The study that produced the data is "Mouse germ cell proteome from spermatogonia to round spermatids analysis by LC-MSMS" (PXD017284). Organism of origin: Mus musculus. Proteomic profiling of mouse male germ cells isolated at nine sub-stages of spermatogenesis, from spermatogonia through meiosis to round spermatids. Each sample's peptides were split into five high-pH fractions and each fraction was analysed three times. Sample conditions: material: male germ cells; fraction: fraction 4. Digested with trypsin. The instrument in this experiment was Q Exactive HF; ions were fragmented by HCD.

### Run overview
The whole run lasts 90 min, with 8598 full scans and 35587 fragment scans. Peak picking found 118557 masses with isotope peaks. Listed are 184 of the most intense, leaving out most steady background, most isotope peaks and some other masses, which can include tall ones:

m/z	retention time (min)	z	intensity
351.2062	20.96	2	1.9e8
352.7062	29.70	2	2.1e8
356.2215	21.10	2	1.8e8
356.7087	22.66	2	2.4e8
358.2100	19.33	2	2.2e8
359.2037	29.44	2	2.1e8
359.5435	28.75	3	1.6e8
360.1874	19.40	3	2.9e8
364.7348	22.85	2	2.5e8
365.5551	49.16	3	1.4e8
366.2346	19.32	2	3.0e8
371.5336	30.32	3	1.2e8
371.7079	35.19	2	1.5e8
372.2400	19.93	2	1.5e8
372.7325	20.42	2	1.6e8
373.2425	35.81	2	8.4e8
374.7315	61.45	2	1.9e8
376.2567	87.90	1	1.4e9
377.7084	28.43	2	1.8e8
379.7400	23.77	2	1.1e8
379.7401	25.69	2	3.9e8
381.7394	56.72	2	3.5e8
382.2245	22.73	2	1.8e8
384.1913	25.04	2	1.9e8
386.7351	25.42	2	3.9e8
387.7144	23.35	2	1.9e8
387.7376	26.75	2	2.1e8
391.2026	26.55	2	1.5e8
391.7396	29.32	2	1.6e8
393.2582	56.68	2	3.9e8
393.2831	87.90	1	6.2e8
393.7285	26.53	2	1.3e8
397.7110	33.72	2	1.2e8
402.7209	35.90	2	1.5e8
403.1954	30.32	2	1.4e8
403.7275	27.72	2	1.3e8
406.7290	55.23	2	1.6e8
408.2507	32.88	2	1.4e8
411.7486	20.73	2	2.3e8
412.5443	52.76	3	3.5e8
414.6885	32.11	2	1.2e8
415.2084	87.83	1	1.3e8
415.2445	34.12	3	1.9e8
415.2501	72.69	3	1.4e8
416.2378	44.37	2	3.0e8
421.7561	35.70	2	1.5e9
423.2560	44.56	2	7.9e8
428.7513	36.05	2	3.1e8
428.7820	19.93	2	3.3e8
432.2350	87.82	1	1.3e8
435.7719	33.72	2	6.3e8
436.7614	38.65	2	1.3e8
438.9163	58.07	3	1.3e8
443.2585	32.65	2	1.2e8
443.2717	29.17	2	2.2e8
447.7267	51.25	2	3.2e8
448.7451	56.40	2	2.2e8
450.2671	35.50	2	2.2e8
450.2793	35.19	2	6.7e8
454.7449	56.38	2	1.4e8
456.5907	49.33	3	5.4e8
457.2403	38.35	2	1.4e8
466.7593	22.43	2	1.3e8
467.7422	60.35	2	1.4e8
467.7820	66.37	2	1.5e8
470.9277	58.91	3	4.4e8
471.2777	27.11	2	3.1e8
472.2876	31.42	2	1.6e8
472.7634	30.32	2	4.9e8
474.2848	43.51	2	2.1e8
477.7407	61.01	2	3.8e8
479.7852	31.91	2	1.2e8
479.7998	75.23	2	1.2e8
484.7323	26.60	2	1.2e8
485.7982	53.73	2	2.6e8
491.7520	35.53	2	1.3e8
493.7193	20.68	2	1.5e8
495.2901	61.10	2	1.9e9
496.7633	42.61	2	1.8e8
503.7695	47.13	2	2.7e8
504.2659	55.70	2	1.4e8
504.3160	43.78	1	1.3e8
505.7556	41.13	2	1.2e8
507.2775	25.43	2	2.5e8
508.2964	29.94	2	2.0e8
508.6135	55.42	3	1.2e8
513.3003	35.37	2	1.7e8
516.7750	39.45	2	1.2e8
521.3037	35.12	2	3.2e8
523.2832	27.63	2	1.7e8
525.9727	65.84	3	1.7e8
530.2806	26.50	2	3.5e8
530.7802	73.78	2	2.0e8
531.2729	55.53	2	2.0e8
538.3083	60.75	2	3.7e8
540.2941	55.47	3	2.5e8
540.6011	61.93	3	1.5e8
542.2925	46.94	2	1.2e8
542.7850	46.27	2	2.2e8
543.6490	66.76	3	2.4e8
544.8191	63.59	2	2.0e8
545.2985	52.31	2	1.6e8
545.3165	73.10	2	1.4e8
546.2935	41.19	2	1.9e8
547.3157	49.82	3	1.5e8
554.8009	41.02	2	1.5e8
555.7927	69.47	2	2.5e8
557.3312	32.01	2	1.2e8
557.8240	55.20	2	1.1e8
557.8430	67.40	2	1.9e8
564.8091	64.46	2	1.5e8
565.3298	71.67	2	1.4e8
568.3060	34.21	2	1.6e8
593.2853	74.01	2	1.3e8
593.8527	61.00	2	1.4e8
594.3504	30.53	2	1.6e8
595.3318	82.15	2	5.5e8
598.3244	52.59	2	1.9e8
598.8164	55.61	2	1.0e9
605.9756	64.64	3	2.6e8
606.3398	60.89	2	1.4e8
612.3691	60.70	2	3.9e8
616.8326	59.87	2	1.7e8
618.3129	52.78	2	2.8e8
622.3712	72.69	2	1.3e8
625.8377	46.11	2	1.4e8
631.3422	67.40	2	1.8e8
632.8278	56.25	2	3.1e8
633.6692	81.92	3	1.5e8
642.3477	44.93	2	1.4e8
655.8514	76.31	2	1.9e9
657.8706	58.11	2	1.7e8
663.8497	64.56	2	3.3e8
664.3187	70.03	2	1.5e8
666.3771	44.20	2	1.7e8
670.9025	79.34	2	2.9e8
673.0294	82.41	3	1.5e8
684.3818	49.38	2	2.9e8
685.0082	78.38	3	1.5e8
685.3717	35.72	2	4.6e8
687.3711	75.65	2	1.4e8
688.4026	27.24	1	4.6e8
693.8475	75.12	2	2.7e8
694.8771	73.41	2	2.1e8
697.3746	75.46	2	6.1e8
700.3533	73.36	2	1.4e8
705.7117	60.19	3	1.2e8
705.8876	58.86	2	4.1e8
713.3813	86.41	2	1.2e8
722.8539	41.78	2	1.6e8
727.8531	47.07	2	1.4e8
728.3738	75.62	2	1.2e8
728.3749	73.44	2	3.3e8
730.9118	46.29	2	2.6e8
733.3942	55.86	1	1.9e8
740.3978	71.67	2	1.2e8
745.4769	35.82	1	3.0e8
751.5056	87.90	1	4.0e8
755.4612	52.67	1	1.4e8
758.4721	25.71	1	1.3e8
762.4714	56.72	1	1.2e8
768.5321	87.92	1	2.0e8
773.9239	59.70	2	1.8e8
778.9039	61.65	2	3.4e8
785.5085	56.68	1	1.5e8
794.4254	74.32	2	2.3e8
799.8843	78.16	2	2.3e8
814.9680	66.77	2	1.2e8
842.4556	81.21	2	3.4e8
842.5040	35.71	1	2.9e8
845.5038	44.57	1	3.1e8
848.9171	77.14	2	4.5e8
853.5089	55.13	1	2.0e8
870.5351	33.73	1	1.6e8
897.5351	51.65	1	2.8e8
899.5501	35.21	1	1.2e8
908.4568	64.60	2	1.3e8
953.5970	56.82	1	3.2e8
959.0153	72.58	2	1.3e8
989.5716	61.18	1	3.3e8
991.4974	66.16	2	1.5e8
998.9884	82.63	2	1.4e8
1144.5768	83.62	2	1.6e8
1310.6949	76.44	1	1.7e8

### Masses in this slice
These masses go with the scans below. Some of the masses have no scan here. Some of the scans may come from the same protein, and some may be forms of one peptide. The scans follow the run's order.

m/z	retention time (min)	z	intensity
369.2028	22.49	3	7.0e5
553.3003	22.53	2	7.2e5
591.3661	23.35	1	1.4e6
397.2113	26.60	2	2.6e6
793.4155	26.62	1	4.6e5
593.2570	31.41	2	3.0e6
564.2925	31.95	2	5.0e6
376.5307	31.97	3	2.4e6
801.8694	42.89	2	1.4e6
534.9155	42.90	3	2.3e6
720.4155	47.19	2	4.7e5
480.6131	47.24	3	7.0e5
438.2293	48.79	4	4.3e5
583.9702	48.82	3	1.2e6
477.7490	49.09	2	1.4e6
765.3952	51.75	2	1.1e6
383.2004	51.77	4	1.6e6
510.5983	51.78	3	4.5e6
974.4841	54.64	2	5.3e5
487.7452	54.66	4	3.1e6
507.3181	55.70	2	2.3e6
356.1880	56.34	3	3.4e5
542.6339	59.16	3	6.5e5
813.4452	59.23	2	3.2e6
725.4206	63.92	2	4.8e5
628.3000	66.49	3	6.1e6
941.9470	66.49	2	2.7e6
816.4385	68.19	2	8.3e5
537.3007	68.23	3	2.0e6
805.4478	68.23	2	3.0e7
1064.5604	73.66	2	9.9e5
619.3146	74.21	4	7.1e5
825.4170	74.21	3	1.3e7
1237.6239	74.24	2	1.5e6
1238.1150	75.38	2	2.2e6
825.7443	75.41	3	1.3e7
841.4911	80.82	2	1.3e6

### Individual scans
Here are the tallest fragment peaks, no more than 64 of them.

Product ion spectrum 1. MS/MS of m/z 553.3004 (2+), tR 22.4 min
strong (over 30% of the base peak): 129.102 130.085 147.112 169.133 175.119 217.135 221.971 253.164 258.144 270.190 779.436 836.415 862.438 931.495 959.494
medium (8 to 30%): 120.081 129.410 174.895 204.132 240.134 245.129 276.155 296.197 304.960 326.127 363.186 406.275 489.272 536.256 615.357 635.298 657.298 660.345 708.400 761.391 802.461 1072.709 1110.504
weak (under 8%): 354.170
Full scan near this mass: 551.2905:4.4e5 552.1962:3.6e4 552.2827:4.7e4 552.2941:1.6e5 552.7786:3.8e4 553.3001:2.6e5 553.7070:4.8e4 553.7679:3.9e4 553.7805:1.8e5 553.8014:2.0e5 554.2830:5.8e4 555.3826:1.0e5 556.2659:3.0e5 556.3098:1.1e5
Suggested sequence: IRPFTQSEK
Certainty: 0.99
Runners-up: none
Annotation:
mz,ion
120.081,Imm-F
129.102,y1-H2O
130.085,y1-NH3
147.112,y1
253.164,b2-NH3
258.144,y2-H2O
270.190,b2
276.155,y2
363.186,y3
615.357,b5
836.415,y7
931.495,a8
959.494,b8

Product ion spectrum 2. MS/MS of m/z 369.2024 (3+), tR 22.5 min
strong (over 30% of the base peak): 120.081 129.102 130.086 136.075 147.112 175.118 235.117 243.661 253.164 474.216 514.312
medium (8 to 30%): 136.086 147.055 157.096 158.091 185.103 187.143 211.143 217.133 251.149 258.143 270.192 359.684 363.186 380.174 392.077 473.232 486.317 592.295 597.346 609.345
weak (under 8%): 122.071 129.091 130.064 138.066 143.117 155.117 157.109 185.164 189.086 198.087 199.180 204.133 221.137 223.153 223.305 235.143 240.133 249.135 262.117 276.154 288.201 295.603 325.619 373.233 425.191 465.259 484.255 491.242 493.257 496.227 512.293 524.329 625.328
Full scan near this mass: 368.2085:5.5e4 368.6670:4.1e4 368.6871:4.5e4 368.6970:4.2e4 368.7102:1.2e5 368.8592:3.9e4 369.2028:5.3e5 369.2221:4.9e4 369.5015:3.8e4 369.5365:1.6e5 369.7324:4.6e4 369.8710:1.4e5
Same neutral mass as scan 1, in a different charge state and at about the same time. The peaks in common include that scan's b2, y1, y2 and y3.
Suggested sequence: IRPFTQSEK
Certainty: 0.99
Runners-up: none
Annotation:
mz,ion
120.081,Imm-F
129.102,y1-H2O
130.086,y1-NH3
147.112,y1
175.118,b3-H2O++
253.164,b2-NH3
258.143,y2-H2O
270.192,b2
276.154,y2
363.186,y3
473.232,y4-H2O
474.216,y4-NH3
486.317,a4
491.242,y4
514.312,b4
592.295,y5
597.346,b5-H2O

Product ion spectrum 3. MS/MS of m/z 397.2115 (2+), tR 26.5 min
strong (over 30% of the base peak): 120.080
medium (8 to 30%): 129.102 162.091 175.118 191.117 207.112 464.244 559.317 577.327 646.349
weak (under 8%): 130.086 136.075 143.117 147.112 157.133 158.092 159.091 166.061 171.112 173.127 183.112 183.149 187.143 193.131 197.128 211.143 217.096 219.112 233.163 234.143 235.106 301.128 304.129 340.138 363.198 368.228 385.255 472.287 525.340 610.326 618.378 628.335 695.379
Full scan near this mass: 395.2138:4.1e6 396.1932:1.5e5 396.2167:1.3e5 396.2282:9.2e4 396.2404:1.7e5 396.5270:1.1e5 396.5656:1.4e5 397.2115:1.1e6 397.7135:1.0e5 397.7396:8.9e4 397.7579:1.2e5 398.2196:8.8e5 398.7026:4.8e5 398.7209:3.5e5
Suggested sequence: FSSSPLR
Certainty: 0.99
Runners-up: none
Annotation:
mz,ion
120.080,Imm-F
158.092,y1-NH3
175.118,y1
183.149,PL-CO internal
207.112,a2
211.143,PL internal
217.096,b2-H2O
235.106,b2
304.129,b3-H2O
368.228,y3-NH3
385.255,y3
472.287,y4
559.317,y5
628.335,y6-H2O
646.349,y6

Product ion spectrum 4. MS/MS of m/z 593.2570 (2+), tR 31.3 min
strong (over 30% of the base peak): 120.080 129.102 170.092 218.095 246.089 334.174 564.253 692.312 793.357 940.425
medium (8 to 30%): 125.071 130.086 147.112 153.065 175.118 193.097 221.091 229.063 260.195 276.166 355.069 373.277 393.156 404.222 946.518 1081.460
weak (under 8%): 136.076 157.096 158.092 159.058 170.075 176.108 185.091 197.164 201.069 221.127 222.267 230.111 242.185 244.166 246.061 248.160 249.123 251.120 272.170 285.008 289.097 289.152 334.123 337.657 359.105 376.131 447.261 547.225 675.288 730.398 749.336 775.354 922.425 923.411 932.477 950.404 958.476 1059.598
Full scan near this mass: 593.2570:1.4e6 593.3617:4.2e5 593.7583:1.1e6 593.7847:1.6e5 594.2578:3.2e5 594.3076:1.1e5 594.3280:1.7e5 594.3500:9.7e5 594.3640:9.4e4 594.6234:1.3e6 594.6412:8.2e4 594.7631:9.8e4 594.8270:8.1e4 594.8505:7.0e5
Suggested sequence: NMFTQC(+57.02)QTR
Certainty: 0.99
Runners-up: none
Annotation:
mz,ion
120.080,Imm-F
158.092,y1-NH3
175.118,y1
218.095,a2
221.127,FT-CO internal
229.063,b2-NH3
230.111,TQ internal
246.089,b2
249.123,FT internal
276.166,y2
289.097,QC(+57.02) internal
337.657,y5-H2O++
376.131,b3-NH3
393.156,b3
404.222,y3
547.225,y4-NH3
564.253,y4
675.288,y5-NH3
692.312,y5
775.354,y6-H2O
793.357,y6
940.425,y7

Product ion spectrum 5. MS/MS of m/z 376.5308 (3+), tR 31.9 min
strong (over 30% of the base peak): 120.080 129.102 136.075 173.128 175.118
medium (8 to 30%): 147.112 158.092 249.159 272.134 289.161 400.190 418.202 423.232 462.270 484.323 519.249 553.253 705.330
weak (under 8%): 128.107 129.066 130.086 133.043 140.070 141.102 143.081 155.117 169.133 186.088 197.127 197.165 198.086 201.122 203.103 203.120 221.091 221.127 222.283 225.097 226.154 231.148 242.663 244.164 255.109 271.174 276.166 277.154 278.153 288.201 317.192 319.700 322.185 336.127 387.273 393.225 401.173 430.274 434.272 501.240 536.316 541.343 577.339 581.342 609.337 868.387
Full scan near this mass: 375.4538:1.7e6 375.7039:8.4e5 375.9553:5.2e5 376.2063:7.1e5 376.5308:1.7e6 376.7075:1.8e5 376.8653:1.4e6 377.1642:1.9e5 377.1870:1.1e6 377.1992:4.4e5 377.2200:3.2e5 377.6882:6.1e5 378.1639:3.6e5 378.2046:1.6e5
Suggested sequence: KLYGFTENR
Certainty: 0.99
Runners-up: none
Annotation:
mz,ion
120.080,Imm-F
136.075,Imm-Y
158.092,y1-NH3
175.118,y1
221.091,YG internal
249.159,LY-CO internal
272.134,y2-NH3
277.154,LY internal
289.161,y2
400.190,y3-H2O
401.173,y3-NH3
418.202,y3
434.272,a4
462.270,b4
501.240,y4-H2O
519.249,y4
581.342,a5
609.337,b5
705.330,y6-H2O
868.387,y7-H2O

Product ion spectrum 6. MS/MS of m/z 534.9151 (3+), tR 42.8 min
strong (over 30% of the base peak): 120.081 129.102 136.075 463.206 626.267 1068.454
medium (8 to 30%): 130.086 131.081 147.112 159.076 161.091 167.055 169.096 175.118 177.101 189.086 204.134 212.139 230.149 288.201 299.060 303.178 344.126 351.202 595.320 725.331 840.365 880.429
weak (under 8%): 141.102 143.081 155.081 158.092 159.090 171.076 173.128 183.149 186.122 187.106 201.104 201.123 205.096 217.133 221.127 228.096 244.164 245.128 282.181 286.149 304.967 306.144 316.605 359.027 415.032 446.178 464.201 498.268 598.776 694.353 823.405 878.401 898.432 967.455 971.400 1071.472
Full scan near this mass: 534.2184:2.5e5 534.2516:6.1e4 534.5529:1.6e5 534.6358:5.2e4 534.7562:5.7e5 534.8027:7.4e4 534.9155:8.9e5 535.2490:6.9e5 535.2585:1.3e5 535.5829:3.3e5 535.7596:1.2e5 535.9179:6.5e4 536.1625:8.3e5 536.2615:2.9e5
Suggested sequence: TGFTKPMDVYC(+57.02)QR
Certainty: 0.99
Runners-up: none
Annotation:
mz,ion
120.081,Imm-F
131.081,a2
136.075,Imm-Y
158.092,y1-NH3
159.076,b2
175.118,y1
177.101,GF-CO internal
205.096,GF internal
212.139,TK-H2O internal
230.149,TK internal
286.149,y2-NH3
303.178,y2
306.144,b3
344.126,PMD internal
446.178,y3-NH3
463.206,y3
598.776,y9++
626.267,y4
725.331,y5
840.365,y6
878.401,b8
971.400,y7
1068.454,y8
Further peaks fit a co-eluting peptide: TSGNNPFFGK (2+), giving y1 147.112, b2 189.086, y2 204.134, y3 351.202, y4 498.268, y5 595.320, y7 823.405, y8 880.429, y9 967.455

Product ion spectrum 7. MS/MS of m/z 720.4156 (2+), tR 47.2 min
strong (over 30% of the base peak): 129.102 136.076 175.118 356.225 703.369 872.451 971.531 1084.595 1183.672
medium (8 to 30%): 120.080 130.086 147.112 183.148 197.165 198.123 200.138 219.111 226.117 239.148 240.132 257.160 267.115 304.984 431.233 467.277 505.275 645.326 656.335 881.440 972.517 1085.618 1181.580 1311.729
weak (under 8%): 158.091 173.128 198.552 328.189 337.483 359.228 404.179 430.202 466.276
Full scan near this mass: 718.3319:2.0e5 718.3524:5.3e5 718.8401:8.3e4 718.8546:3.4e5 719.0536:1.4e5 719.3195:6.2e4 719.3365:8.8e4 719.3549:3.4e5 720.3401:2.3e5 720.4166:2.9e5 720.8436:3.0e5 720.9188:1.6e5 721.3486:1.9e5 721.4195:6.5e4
Suggested sequence: KQVIVNLVDQAGR
Certainty: 0.99
Runners-up: none
Annotation:
mz,ion
158.091,y1-NH3
175.118,y1
239.148,b2-H2O
240.132,b2-NH3
257.160,b2
356.225,b3
431.233,y4
645.326,y6
872.451,y8
1084.595,y10
1183.672,y11
1311.729,y12

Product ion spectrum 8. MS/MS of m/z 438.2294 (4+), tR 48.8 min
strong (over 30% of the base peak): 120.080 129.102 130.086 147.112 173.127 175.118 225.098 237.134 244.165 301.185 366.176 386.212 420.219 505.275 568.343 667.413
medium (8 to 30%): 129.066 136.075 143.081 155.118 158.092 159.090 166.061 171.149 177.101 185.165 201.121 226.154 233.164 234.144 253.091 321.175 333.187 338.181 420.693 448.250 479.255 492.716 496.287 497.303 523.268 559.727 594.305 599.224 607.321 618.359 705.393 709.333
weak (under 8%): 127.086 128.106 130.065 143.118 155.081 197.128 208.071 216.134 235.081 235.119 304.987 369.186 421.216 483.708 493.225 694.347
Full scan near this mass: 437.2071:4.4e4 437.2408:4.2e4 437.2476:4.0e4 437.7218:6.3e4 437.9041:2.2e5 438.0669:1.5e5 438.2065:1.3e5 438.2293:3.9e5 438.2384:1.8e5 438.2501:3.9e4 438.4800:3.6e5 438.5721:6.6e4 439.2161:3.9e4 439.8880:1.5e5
Suggested sequence: KPSIAAVVGSMDAHPNR
Certainty: 0.99
Runners-up: none
Annotation:
mz,ion
158.092,y1-NH3
175.118,y1
226.154,b2
369.186,y3-NH3
386.212,y3
420.693,y7++
483.708,y9-H2O++
492.716,y9++
497.303,b5
523.268,y4
568.343,b6
594.305,y5
667.413,b7
709.333,y6

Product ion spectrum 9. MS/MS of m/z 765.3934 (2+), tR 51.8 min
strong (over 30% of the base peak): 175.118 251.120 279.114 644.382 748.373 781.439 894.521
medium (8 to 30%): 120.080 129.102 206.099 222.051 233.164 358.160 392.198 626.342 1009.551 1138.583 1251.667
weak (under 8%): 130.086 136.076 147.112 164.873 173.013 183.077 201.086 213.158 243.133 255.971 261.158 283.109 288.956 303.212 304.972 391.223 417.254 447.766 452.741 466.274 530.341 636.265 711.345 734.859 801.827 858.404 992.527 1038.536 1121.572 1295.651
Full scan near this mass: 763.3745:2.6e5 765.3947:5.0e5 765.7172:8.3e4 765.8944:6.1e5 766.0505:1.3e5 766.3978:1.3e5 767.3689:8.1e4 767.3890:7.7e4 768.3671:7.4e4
Suggested sequence: MFIEDLHNLNKR
Certainty: 0.99
Runners-up: none
Annotation:
mz,ion
120.080,Imm-F
175.118,y1
233.164,FI-CO internal
243.133,IE internal
251.120,a2
261.158,FI internal
279.114,b2
303.212,y2
358.160,IED internal
391.223,y6++
392.198,b3
417.254,y3
447.766,y7++
530.341,y4
626.342,y10++
636.265,b5
644.382,y5
781.439,y6
894.521,y7
992.527,y8-NH3
1009.551,y8
1121.572,y9-NH3
1138.583,y9
1251.667,y10

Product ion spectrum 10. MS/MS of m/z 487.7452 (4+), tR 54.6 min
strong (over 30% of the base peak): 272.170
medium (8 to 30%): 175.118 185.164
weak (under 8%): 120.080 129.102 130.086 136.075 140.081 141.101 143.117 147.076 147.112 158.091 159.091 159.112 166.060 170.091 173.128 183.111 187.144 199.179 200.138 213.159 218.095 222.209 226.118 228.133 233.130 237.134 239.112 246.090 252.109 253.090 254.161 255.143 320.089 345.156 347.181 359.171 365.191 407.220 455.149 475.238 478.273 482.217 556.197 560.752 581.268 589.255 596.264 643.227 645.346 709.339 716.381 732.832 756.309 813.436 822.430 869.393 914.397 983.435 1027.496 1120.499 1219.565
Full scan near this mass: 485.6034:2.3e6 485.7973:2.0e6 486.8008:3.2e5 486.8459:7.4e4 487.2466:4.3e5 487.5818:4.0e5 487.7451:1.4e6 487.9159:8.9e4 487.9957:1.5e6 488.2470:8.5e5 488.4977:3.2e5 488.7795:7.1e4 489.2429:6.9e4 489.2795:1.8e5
Suggested sequence: VINMVHNLLSTHDSDPR
Certainty: 0.90
Runners-up: none
Annotation:
mz,ion
158.091,y1-NH3
175.118,y1
185.164,a2
200.138,IN-CO internal
213.159,b2
218.095,NM-CO internal
228.133,IN internal
237.134,VH internal
239.112,TH internal
246.090,NM internal
252.109,HN internal
253.090,HD internal
254.161,y2-H2O
255.143,y2-NH3
272.170,y2
345.156,NMV internal
359.171,INM internal
365.191,HNL internal
455.149,HDSD internal
478.273,HNLL internal
482.217,NMVH internal
589.255,y5
914.397,y8
Further peaks fit a co-eluting peptide: GDM(+15.99)ITLPAGIYHR (3+), giving b3 320.089, y3 475.238, y5 645.346, y6 716.381, y7 813.436

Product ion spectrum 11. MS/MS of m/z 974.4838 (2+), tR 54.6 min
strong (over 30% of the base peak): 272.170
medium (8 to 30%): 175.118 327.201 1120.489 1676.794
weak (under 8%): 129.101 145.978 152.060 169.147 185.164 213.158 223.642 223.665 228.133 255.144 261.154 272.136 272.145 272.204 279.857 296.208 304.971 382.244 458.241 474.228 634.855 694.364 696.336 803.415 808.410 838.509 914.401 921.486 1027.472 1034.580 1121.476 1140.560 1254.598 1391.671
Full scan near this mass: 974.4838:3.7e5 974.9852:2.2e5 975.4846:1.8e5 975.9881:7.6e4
The same neutral mass as scan 10, in a different charge state and at about the same time. The peaks in common include scan 10's b2, y1, y2 and y8.
Suggested sequence: VINMVHNLLSTHDSDPR
Certainty: 0.99
Runners-up: none
Annotation:
mz,ion
175.118,y1
185.164,a2
213.158,b2
228.133,IN internal
255.144,y2-NH3
272.170,y2
327.201,b3
458.241,b4
474.228,y4
694.364,b6
696.336,y12++
808.410,b7
914.401,y8
921.486,b8
1027.472,y9
1034.580,b9
1140.560,y10
1254.598,y11
1391.671,y12
1676.794,b15

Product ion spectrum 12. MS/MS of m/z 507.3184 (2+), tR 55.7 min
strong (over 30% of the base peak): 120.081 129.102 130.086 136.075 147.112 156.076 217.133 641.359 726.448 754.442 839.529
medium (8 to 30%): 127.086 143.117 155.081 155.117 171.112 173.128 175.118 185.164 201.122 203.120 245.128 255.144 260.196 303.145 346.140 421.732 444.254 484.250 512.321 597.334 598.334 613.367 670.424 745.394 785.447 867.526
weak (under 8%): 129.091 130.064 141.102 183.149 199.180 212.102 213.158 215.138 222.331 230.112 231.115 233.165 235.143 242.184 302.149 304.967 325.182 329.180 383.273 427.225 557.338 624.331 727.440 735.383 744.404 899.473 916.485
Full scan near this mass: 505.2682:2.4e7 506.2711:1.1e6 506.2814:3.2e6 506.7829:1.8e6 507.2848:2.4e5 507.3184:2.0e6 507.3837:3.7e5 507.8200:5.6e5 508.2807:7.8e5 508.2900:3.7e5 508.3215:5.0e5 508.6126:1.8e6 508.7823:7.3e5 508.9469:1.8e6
Suggested sequence: RLLEELLK
Certainty: 0.95
Runners-up: none
Annotation:
mz,ion
129.102,y1-H2O
130.086,y1-NH3
147.112,y1
242.184,y2-H2O
260.196,y2
383.273,b3
512.321,b4
613.367,a5
624.331,b5-NH3
641.359,b5
726.448,a6
754.442,b6
839.529,a7
867.526,b7

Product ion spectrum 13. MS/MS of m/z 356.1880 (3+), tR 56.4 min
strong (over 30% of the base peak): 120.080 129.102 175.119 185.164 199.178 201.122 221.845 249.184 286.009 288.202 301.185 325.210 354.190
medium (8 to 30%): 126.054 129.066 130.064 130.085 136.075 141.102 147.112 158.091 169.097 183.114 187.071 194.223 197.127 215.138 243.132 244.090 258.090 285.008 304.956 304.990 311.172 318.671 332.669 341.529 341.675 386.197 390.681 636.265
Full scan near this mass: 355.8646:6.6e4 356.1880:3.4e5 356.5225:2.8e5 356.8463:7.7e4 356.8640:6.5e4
Suggested sequence: no peptide assigned

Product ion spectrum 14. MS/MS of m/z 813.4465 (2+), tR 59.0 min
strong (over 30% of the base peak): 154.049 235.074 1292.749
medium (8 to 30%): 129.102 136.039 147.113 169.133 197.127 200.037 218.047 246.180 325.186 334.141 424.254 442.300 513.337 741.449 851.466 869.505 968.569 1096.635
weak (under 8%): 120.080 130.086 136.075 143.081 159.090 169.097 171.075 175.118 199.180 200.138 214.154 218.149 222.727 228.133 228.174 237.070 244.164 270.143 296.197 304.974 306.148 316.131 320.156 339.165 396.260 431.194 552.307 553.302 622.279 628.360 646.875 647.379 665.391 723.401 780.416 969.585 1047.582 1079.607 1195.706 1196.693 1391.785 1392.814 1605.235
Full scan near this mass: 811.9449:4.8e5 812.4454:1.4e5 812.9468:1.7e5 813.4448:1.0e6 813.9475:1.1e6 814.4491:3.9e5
Suggested sequence: SM(+15.99)VPVQVQLDAPVVK
Certainty: 0.99
Runners-up: none
Annotation:
mz,ion
129.102,y1-H2O
130.086,y1-NH3
147.113,y1
169.097,AP internal
169.133,VP-CO internal
171.075,b2-CH4SO
197.127,VP internal
200.138,VQ-CO internal
228.133,VQ internal
235.074,b2
246.180,y2
270.143,b3-CH4SO
296.197,VPV internal
306.148,a3
316.131,b3-H2O
325.186,PVQ internal
334.141,b3
424.254,VPVQ internal
431.194,b4
442.300,y4
513.337,y5
552.307,PVQVQ internal
628.360,y6
646.875,y12++
647.379,y12++ 13C
665.391,PVQVQL internal
741.449,y7
869.505,y8
968.569,y9
1079.607,y10-NH3
1096.635,y10
1195.706,y11
1292.749,y12

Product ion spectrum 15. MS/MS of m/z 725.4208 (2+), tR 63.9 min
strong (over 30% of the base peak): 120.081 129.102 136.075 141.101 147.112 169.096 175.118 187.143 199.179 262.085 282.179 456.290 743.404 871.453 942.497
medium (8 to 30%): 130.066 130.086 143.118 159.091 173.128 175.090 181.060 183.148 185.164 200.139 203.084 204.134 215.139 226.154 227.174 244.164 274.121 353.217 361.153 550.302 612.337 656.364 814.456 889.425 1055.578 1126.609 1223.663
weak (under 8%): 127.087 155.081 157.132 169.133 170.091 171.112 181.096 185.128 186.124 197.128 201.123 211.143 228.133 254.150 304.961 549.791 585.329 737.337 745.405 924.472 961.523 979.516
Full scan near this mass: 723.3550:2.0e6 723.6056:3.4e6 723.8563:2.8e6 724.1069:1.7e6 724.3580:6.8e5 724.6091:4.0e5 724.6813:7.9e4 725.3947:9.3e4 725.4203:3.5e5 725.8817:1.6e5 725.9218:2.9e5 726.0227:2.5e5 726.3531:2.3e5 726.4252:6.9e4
Suggested sequence: LLPALAQSAEPALR
Certainty: 0.99
Runners-up: none
Annotation:
mz,ion
175.118,y1
199.179,a2
227.174,b2
282.179,LPA internal
353.217,PALA internal
456.290,y4
585.329,y5
612.337,y12++
656.364,y6
743.404,y7
871.453,y8
924.472,y9-H2O
942.497,y9
1055.578,y10
1126.609,y11
1223.663,y12

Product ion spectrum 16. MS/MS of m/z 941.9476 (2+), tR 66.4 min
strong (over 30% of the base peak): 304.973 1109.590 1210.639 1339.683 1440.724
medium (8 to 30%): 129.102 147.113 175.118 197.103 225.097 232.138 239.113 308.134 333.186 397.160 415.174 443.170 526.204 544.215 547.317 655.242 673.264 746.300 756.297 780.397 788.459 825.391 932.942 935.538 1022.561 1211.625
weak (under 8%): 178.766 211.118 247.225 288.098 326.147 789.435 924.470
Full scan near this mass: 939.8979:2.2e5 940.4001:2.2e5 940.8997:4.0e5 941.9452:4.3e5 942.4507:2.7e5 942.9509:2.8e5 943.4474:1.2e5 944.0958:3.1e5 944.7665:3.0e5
Suggested sequence: MSSHTETSSFLQTLTGR
Certainty: 0.99
Runners-up: none
Annotation:
mz,ion
175.118,y1
197.103,SH-CO internal
211.118,HT-CO internal
225.097,SH internal
232.138,y2
239.113,HT internal
288.098,b3-H2O
308.134,SHT-H2O internal
326.147,SHT internal
333.186,y3
415.174,a4
443.170,b4
526.204,b5-H2O
544.215,b5
547.317,y5
655.242,b6-H2O
673.264,b6
756.297,b7-H2O
780.397,y14-H2O++
788.459,y7
932.942,p-H2O++
935.538,y8
1022.561,y9
1109.590,y10
1210.639,y11
1339.683,y12
1440.724,y13

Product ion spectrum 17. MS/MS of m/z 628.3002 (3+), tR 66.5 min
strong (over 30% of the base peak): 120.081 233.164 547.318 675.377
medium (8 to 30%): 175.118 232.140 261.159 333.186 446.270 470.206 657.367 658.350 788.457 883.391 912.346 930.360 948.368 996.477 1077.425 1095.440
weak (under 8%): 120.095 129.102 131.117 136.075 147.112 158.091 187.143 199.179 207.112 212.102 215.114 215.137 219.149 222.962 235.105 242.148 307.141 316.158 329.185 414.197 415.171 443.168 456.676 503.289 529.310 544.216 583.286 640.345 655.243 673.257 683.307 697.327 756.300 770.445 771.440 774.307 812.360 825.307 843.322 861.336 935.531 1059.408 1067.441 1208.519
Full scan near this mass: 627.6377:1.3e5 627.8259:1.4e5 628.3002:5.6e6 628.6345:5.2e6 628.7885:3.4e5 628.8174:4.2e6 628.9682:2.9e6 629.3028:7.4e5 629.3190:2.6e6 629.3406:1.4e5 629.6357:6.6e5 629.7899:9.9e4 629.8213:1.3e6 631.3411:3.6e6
The same neutral mass as scan 16, at another charge and at about the same time. Shared peaks include scan 16's b5, b6, y1, y2, y3, y5, y7 and y8.
Suggested sequence: MSSHTETSSFLQTLTGR
Certainty: 0.99
Runners-up: none
Annotation:
mz,ion
120.081,Imm-F
158.091,y1-NH3
175.118,y1
187.143,TL-CO internal
207.112,SF-CO internal
215.114,y2-NH3
215.137,TL internal
232.140,y2
235.105,SF internal
242.148,LQ internal
316.158,y3-NH3
329.185,y6-H2O++
333.186,y3
415.171,a4
443.168,b4
446.270,y4
529.310,y5-H2O
544.216,b5
547.318,y5
655.243,b6-H2O
657.367,y6-H2O
658.350,y6-NH3
673.257,b6
675.377,y6
756.300,b7-H2O
770.445,y7-H2O
771.440,y7-NH3
774.307,b7
788.457,y7
843.322,b8-H2O
861.336,b8
930.360,b9-H2O
935.531,y8
948.368,b9
1067.441,a10
1077.425,b10-H2O
1095.440,b10
1208.519,b11
Further peaks fit a co-eluting peptide: FLLADNLYC(+57.02)K (2+), giving y1 147.112, b2 261.159, y2 307.141, y3 470.206, y4 583.286, y5 697.327, y6 812.360, y7 883.391, y8 996.477

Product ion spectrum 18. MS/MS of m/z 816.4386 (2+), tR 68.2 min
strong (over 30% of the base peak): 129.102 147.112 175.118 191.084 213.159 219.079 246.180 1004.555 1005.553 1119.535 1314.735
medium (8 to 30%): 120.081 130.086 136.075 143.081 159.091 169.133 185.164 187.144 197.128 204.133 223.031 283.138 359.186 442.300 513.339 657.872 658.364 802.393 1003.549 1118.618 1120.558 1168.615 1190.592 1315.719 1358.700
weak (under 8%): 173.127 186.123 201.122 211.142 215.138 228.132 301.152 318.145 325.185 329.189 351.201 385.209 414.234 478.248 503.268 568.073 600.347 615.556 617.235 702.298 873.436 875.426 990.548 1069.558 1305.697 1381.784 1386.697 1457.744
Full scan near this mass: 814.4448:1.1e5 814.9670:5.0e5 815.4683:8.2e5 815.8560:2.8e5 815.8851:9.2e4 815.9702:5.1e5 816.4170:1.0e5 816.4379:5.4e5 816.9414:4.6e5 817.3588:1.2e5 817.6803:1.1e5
Compared with scan 14, this peptide measures about 5.98 Da heavier. Shared peaks include scan 14's y1, y2, y4 and y5.
Suggested sequence: SMVPVQVQLDAPVVK + a sodium ion in place of a proton (+21.982 Da) (site open)
Certainty: 0.90
Runners-up: none
Annotation:
mz,ion
129.102,y1-H2O
130.086,y1-NH3
147.112,y1
191.084,a2
219.079,b2
246.180,y2
318.145,b3
325.185,PVQ internal
442.300,y4
513.339,y5
600.347,y11-H2O++
657.872,y12++
990.548,y9
1118.618,y10
1119.535,b10
1190.592,b11
1314.735,y12
1358.700,a13
1386.697,b13

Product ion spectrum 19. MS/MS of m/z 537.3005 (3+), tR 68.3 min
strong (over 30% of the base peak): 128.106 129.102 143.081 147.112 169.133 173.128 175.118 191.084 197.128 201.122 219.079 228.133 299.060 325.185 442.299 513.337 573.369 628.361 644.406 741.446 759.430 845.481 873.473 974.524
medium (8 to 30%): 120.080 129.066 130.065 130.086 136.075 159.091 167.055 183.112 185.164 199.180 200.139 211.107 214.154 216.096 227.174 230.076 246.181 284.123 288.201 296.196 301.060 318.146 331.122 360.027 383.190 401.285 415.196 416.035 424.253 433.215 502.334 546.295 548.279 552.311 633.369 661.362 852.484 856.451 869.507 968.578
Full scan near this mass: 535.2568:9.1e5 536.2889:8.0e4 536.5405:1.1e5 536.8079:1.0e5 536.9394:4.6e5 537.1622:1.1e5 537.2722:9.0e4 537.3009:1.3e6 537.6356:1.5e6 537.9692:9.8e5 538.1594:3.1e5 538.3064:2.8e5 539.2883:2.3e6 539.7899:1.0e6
Relative to scan 14, the neutral mass is about 16.00 Da lighter. Shared peaks include scan 14's y1, y2, y4, y5, y6, y7, y8 and y9. Shifted by that mass: scan 14's b2 to 219.079, b3 to 318.146, b4 to 415.196.
Suggested sequence: SMVPVQVQLDAPVVK
Certainty: 0.99
Runners-up: none
Annotation:
mz,ion
129.102,y1-H2O
130.086,y1-NH3
147.112,y1
173.128,y3++
191.084,a2
219.079,b2
246.181,y2
284.123,DAP internal
296.196,VPV internal
318.146,b3
325.185,PVQ internal
383.190,DAPV internal
415.196,b4
424.253,VPVQ internal
442.299,y4
513.337,y5
552.311,PVQVQ internal
628.361,y6
741.446,y7
852.484,y8-NH3
869.507,y8
968.578,y9

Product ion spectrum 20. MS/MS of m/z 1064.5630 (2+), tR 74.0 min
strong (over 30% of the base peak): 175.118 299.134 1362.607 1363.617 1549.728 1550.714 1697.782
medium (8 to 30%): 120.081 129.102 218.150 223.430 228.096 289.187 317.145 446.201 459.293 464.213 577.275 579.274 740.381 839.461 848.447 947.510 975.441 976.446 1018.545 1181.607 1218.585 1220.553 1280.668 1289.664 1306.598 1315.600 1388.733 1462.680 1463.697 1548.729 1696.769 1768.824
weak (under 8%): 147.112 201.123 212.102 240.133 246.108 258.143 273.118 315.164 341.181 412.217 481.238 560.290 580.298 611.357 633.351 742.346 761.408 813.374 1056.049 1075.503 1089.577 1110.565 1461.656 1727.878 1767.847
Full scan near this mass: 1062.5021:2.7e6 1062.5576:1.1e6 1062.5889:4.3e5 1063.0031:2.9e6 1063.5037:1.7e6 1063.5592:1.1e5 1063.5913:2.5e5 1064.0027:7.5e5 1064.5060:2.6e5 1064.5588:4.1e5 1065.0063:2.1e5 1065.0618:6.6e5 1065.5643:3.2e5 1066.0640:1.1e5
Suggested sequence: KSQGPLEVAEAAVSQSSGLAAK
Certainty: 0.99
Runners-up: none
Annotation:
mz,ion
129.102,y1-H2O
147.112,y1
201.123,y2-NH3
218.150,y2
240.133,AVS-H2O internal
258.143,AVS internal
273.118,SQG internal
289.187,y3
315.164,VSQ internal
459.293,y5
481.238,b5-NH3
611.357,b6
633.351,y7
740.381,b7
761.408,y8
839.461,b8
848.447,y9
947.510,y10
1018.545,y11
1056.049,p-NH3++
1089.577,y12
1110.565,b11
1181.607,b12
1280.668,b13
1289.664,y14
1388.733,y15
1727.878,y18

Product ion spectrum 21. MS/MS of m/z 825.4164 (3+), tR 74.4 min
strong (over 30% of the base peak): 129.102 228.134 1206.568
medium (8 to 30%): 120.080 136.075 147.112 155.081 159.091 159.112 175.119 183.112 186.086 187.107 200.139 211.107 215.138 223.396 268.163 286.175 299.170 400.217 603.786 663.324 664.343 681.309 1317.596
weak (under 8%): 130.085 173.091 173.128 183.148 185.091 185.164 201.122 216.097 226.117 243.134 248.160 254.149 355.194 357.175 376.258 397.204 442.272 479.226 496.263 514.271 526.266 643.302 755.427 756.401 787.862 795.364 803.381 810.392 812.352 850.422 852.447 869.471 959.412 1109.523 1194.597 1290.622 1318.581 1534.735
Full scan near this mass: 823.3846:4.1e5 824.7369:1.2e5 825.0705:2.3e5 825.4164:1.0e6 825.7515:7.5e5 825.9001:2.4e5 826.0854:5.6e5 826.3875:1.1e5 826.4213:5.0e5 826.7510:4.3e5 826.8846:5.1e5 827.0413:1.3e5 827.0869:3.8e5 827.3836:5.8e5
Suggested sequence: LNATNIELATVQPGQNFHMFTK
Certainty: 0.99
Runners-up: none
Annotation:
mz,ion
120.080,Imm-F
129.102,y1-H2O
130.085,y1-NH3
147.112,y1
155.081,PG internal
173.091,AT internal
173.128,TV-CO internal
183.112,TV-H2O internal
186.086,NA internal
200.139,a2
201.122,TV internal
211.107,b2-NH3
215.138,IE-CO internal
216.097,TN internal
226.117,QP internal
228.134,b2
243.134,IE internal
248.160,y2
268.163,LAT-H2O internal
286.175,LAT internal
299.170,b3
357.175,NIE internal
400.217,b4
526.266,y4
603.786,y10++
663.324,y5
681.309,PGQNFH internal
803.381,y14++
810.392,y6
852.447,b8-NH3
869.471,b8
1109.523,y9
1206.568,y10
1317.596,y11-NH3
1534.735,y13

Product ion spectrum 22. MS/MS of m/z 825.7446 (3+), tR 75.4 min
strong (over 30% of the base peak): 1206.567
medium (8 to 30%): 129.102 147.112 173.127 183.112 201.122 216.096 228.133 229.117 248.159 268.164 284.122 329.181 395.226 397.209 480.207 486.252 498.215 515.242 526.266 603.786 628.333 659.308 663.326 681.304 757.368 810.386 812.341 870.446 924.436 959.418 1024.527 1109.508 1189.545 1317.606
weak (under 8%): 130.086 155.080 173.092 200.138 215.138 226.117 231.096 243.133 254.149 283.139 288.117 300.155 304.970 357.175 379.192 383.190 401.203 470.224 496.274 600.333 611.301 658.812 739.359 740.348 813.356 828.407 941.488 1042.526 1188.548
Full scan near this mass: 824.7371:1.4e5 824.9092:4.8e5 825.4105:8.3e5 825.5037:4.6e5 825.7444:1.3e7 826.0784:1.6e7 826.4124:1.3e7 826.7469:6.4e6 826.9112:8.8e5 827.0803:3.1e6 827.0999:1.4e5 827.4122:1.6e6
Against scan 21, this peptide measures about 0.98 Da heavier. Shared peaks include scan 21's y1, y2, y4, y5, y6, y9, y10 and y10++. Shifted by that mass: that scan's b2 to 229.117, b3 to 300.155, b4 to 401.203, b8 to 870.446.
Suggested sequence: LN(+0.98)ATNIELATVQPGQNFHMFTK
Certainty: 0.95
Runners-up: none
Annotation:
mz,ion
129.102,y1-H2O
130.086,y1-NH3
147.112,y1
155.080,PG internal
173.092,AT internal
200.138,NI-CO internal
201.122,a2
215.138,IE-CO internal
216.096,TN internal
226.117,QP internal
228.133,NI internal
229.117,b2
243.133,IE internal
248.159,y2
283.139,QPG internal
288.117,N(+0.98)AT internal
300.155,b3
329.181,TNI internal
357.175,NIE internal
383.190,b4-H2O
395.226,y3
401.203,b4
498.215,b5-NH3
515.242,b5
526.266,y4
600.333,a6
603.786,y10++
611.301,b6-NH3
628.333,b6
658.812,y11-H2O++
659.308,y11-NH3++
663.326,y5
681.304,PGQNFH internal
739.359,b7-H2O
740.348,b7-NH3
757.368,b7
810.386,y6
870.446,b8
924.436,y7
941.488,b9
1024.527,b10-H2O
1042.526,b10
1109.508,y9
1188.548,y10-H2O
1189.545,y10-NH3
1206.567,y10
1317.606,y11-NH3

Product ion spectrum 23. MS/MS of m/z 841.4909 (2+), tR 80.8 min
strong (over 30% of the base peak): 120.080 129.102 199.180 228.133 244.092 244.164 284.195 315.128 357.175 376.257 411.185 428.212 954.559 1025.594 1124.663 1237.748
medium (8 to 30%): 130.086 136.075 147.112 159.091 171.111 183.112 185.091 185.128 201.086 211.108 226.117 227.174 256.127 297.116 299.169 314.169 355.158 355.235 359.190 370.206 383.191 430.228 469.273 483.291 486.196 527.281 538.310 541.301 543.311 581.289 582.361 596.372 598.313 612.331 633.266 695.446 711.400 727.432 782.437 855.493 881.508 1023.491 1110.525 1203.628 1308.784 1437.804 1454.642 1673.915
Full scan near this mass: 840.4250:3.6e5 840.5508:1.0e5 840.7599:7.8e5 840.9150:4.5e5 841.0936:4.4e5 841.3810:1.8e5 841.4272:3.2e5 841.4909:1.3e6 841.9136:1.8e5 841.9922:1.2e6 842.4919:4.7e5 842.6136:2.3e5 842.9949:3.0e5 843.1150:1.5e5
Suggested sequence: ALGGEGLLALRDVLQR with an M+1 precursor
Certainty: 0.55
Runners-up: LKMVTPRPASTRVPK with an M+1 precursor - 0.10
Annotation under the best match:
mz,ion
185.128,b2
299.169,b4
428.212,b5
598.313,b7
711.400,b8
782.437,b9

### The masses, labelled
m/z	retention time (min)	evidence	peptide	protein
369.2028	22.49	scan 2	IRPFTQSEK	Kif20b
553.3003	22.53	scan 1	IRPFTQSEK	Kif20b
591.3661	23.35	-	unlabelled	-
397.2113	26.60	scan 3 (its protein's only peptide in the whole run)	FSSSPLR	Rb1 (rests on one peptide)
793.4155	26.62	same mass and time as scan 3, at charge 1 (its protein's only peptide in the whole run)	FSSSPLR	Rb1 (rests on one peptide)
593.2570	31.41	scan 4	NMFTQC(+57.02)QTR	Inpp5f
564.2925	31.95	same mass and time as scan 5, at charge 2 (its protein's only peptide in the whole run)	KLYGFTENR	Mrpl44 (rests on one peptide)
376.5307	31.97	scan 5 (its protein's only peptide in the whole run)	KLYGFTENR	Mrpl44 (rests on one peptide)
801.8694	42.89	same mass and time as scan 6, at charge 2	TGFTKPMDVYC(+57.02)QR	Inpp5f
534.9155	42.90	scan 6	TGFTKPMDVYC(+57.02)QR	Inpp5f
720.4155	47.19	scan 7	KQVIVNLVDQAGR	Inpp5f
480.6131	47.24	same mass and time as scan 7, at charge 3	KQVIVNLVDQAGR	Inpp5f
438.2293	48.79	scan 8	KPSIAAVVGSMDAHPNR	Ago2
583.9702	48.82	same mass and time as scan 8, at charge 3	KPSIAAVVGSMDAHPNR	Ago2
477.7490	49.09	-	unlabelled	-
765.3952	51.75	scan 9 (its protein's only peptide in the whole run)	MFIEDLHNLNKR	Mrpl51 (rests on one peptide)
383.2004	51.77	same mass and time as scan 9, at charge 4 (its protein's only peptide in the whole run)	MFIEDLHNLNKR	Mrpl51 (rests on one peptide)
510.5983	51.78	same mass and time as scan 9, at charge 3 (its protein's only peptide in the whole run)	MFIEDLHNLNKR	Mrpl51 (rests on one peptide)
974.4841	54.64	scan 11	VINMVHNLLSTHDSDPR	Dock7
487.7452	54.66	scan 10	VINMVHNLLSTHDSDPR	Dock7
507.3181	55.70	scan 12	RLLEELLK	Inpp5f
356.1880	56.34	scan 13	unlabelled	-
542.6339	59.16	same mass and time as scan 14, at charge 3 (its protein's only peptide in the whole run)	SM(+15.99)VPVQVQLDAPVVK	Rcc1 (rests on one peptide)
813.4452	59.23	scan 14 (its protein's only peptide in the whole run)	SM(+15.99)VPVQVQLDAPVVK	Rcc1 (rests on one peptide)
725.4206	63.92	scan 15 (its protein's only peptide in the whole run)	LLPALAQSAEPALR	Tarbp1 (rests on one peptide)
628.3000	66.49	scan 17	MSSHTETSSFLQTLTGR	Dock7
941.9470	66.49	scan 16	MSSHTETSSFLQTLTGR	Dock7
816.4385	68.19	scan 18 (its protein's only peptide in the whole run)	SMVPVQVQLDAPVVK, carrying a sodium ion in place of a proton (+21.982 Da) at an undetermined site	Rcc1 (rests on one peptide)
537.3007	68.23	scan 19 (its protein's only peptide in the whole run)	SMVPVQVQLDAPVVK	Rcc1 (rests on one peptide)
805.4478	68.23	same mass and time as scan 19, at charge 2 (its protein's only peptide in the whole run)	SMVPVQVQLDAPVVK	Rcc1 (rests on one peptide)
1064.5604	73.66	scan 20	KSQGPLEVAEAAVSQSSGLAAK	Macroh2a2
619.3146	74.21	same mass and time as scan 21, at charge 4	LNATNIELATVQPGQNFHMFTK	Psma5
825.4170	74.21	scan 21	LNATNIELATVQPGQNFHMFTK	Psma5
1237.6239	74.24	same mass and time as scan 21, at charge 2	LNATNIELATVQPGQNFHMFTK	Psma5
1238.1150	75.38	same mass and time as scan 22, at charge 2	LN(+0.98)ATNIELATVQPGQNFHMFTK	Psma5
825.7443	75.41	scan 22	LN(+0.98)ATNIELATVQPGQNFHMFTK	Psma5
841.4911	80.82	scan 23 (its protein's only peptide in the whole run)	ALGGEGLLALRDVLQR with an M+1 precursor (uncertain)	Tarbp1, if the peptide is right (rests on one peptide)

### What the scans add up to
- Scans 4, 6, 7 and 12: 4 peptides of Phosphatidylinositide phosphatase SAC2 (Inpp5f, Q8CDA1). These scans cover residues 161-168, 371-383, 951-963 and 1120-1128 of its 1132 residues.
- Scans 10, 11, 16 and 17: 2 peptides of Dedicator of cytokinesis protein 7 (Dock7, Q8R1A4). These scans cover residues 961-977 and 1211-1227 of its 2130 residues.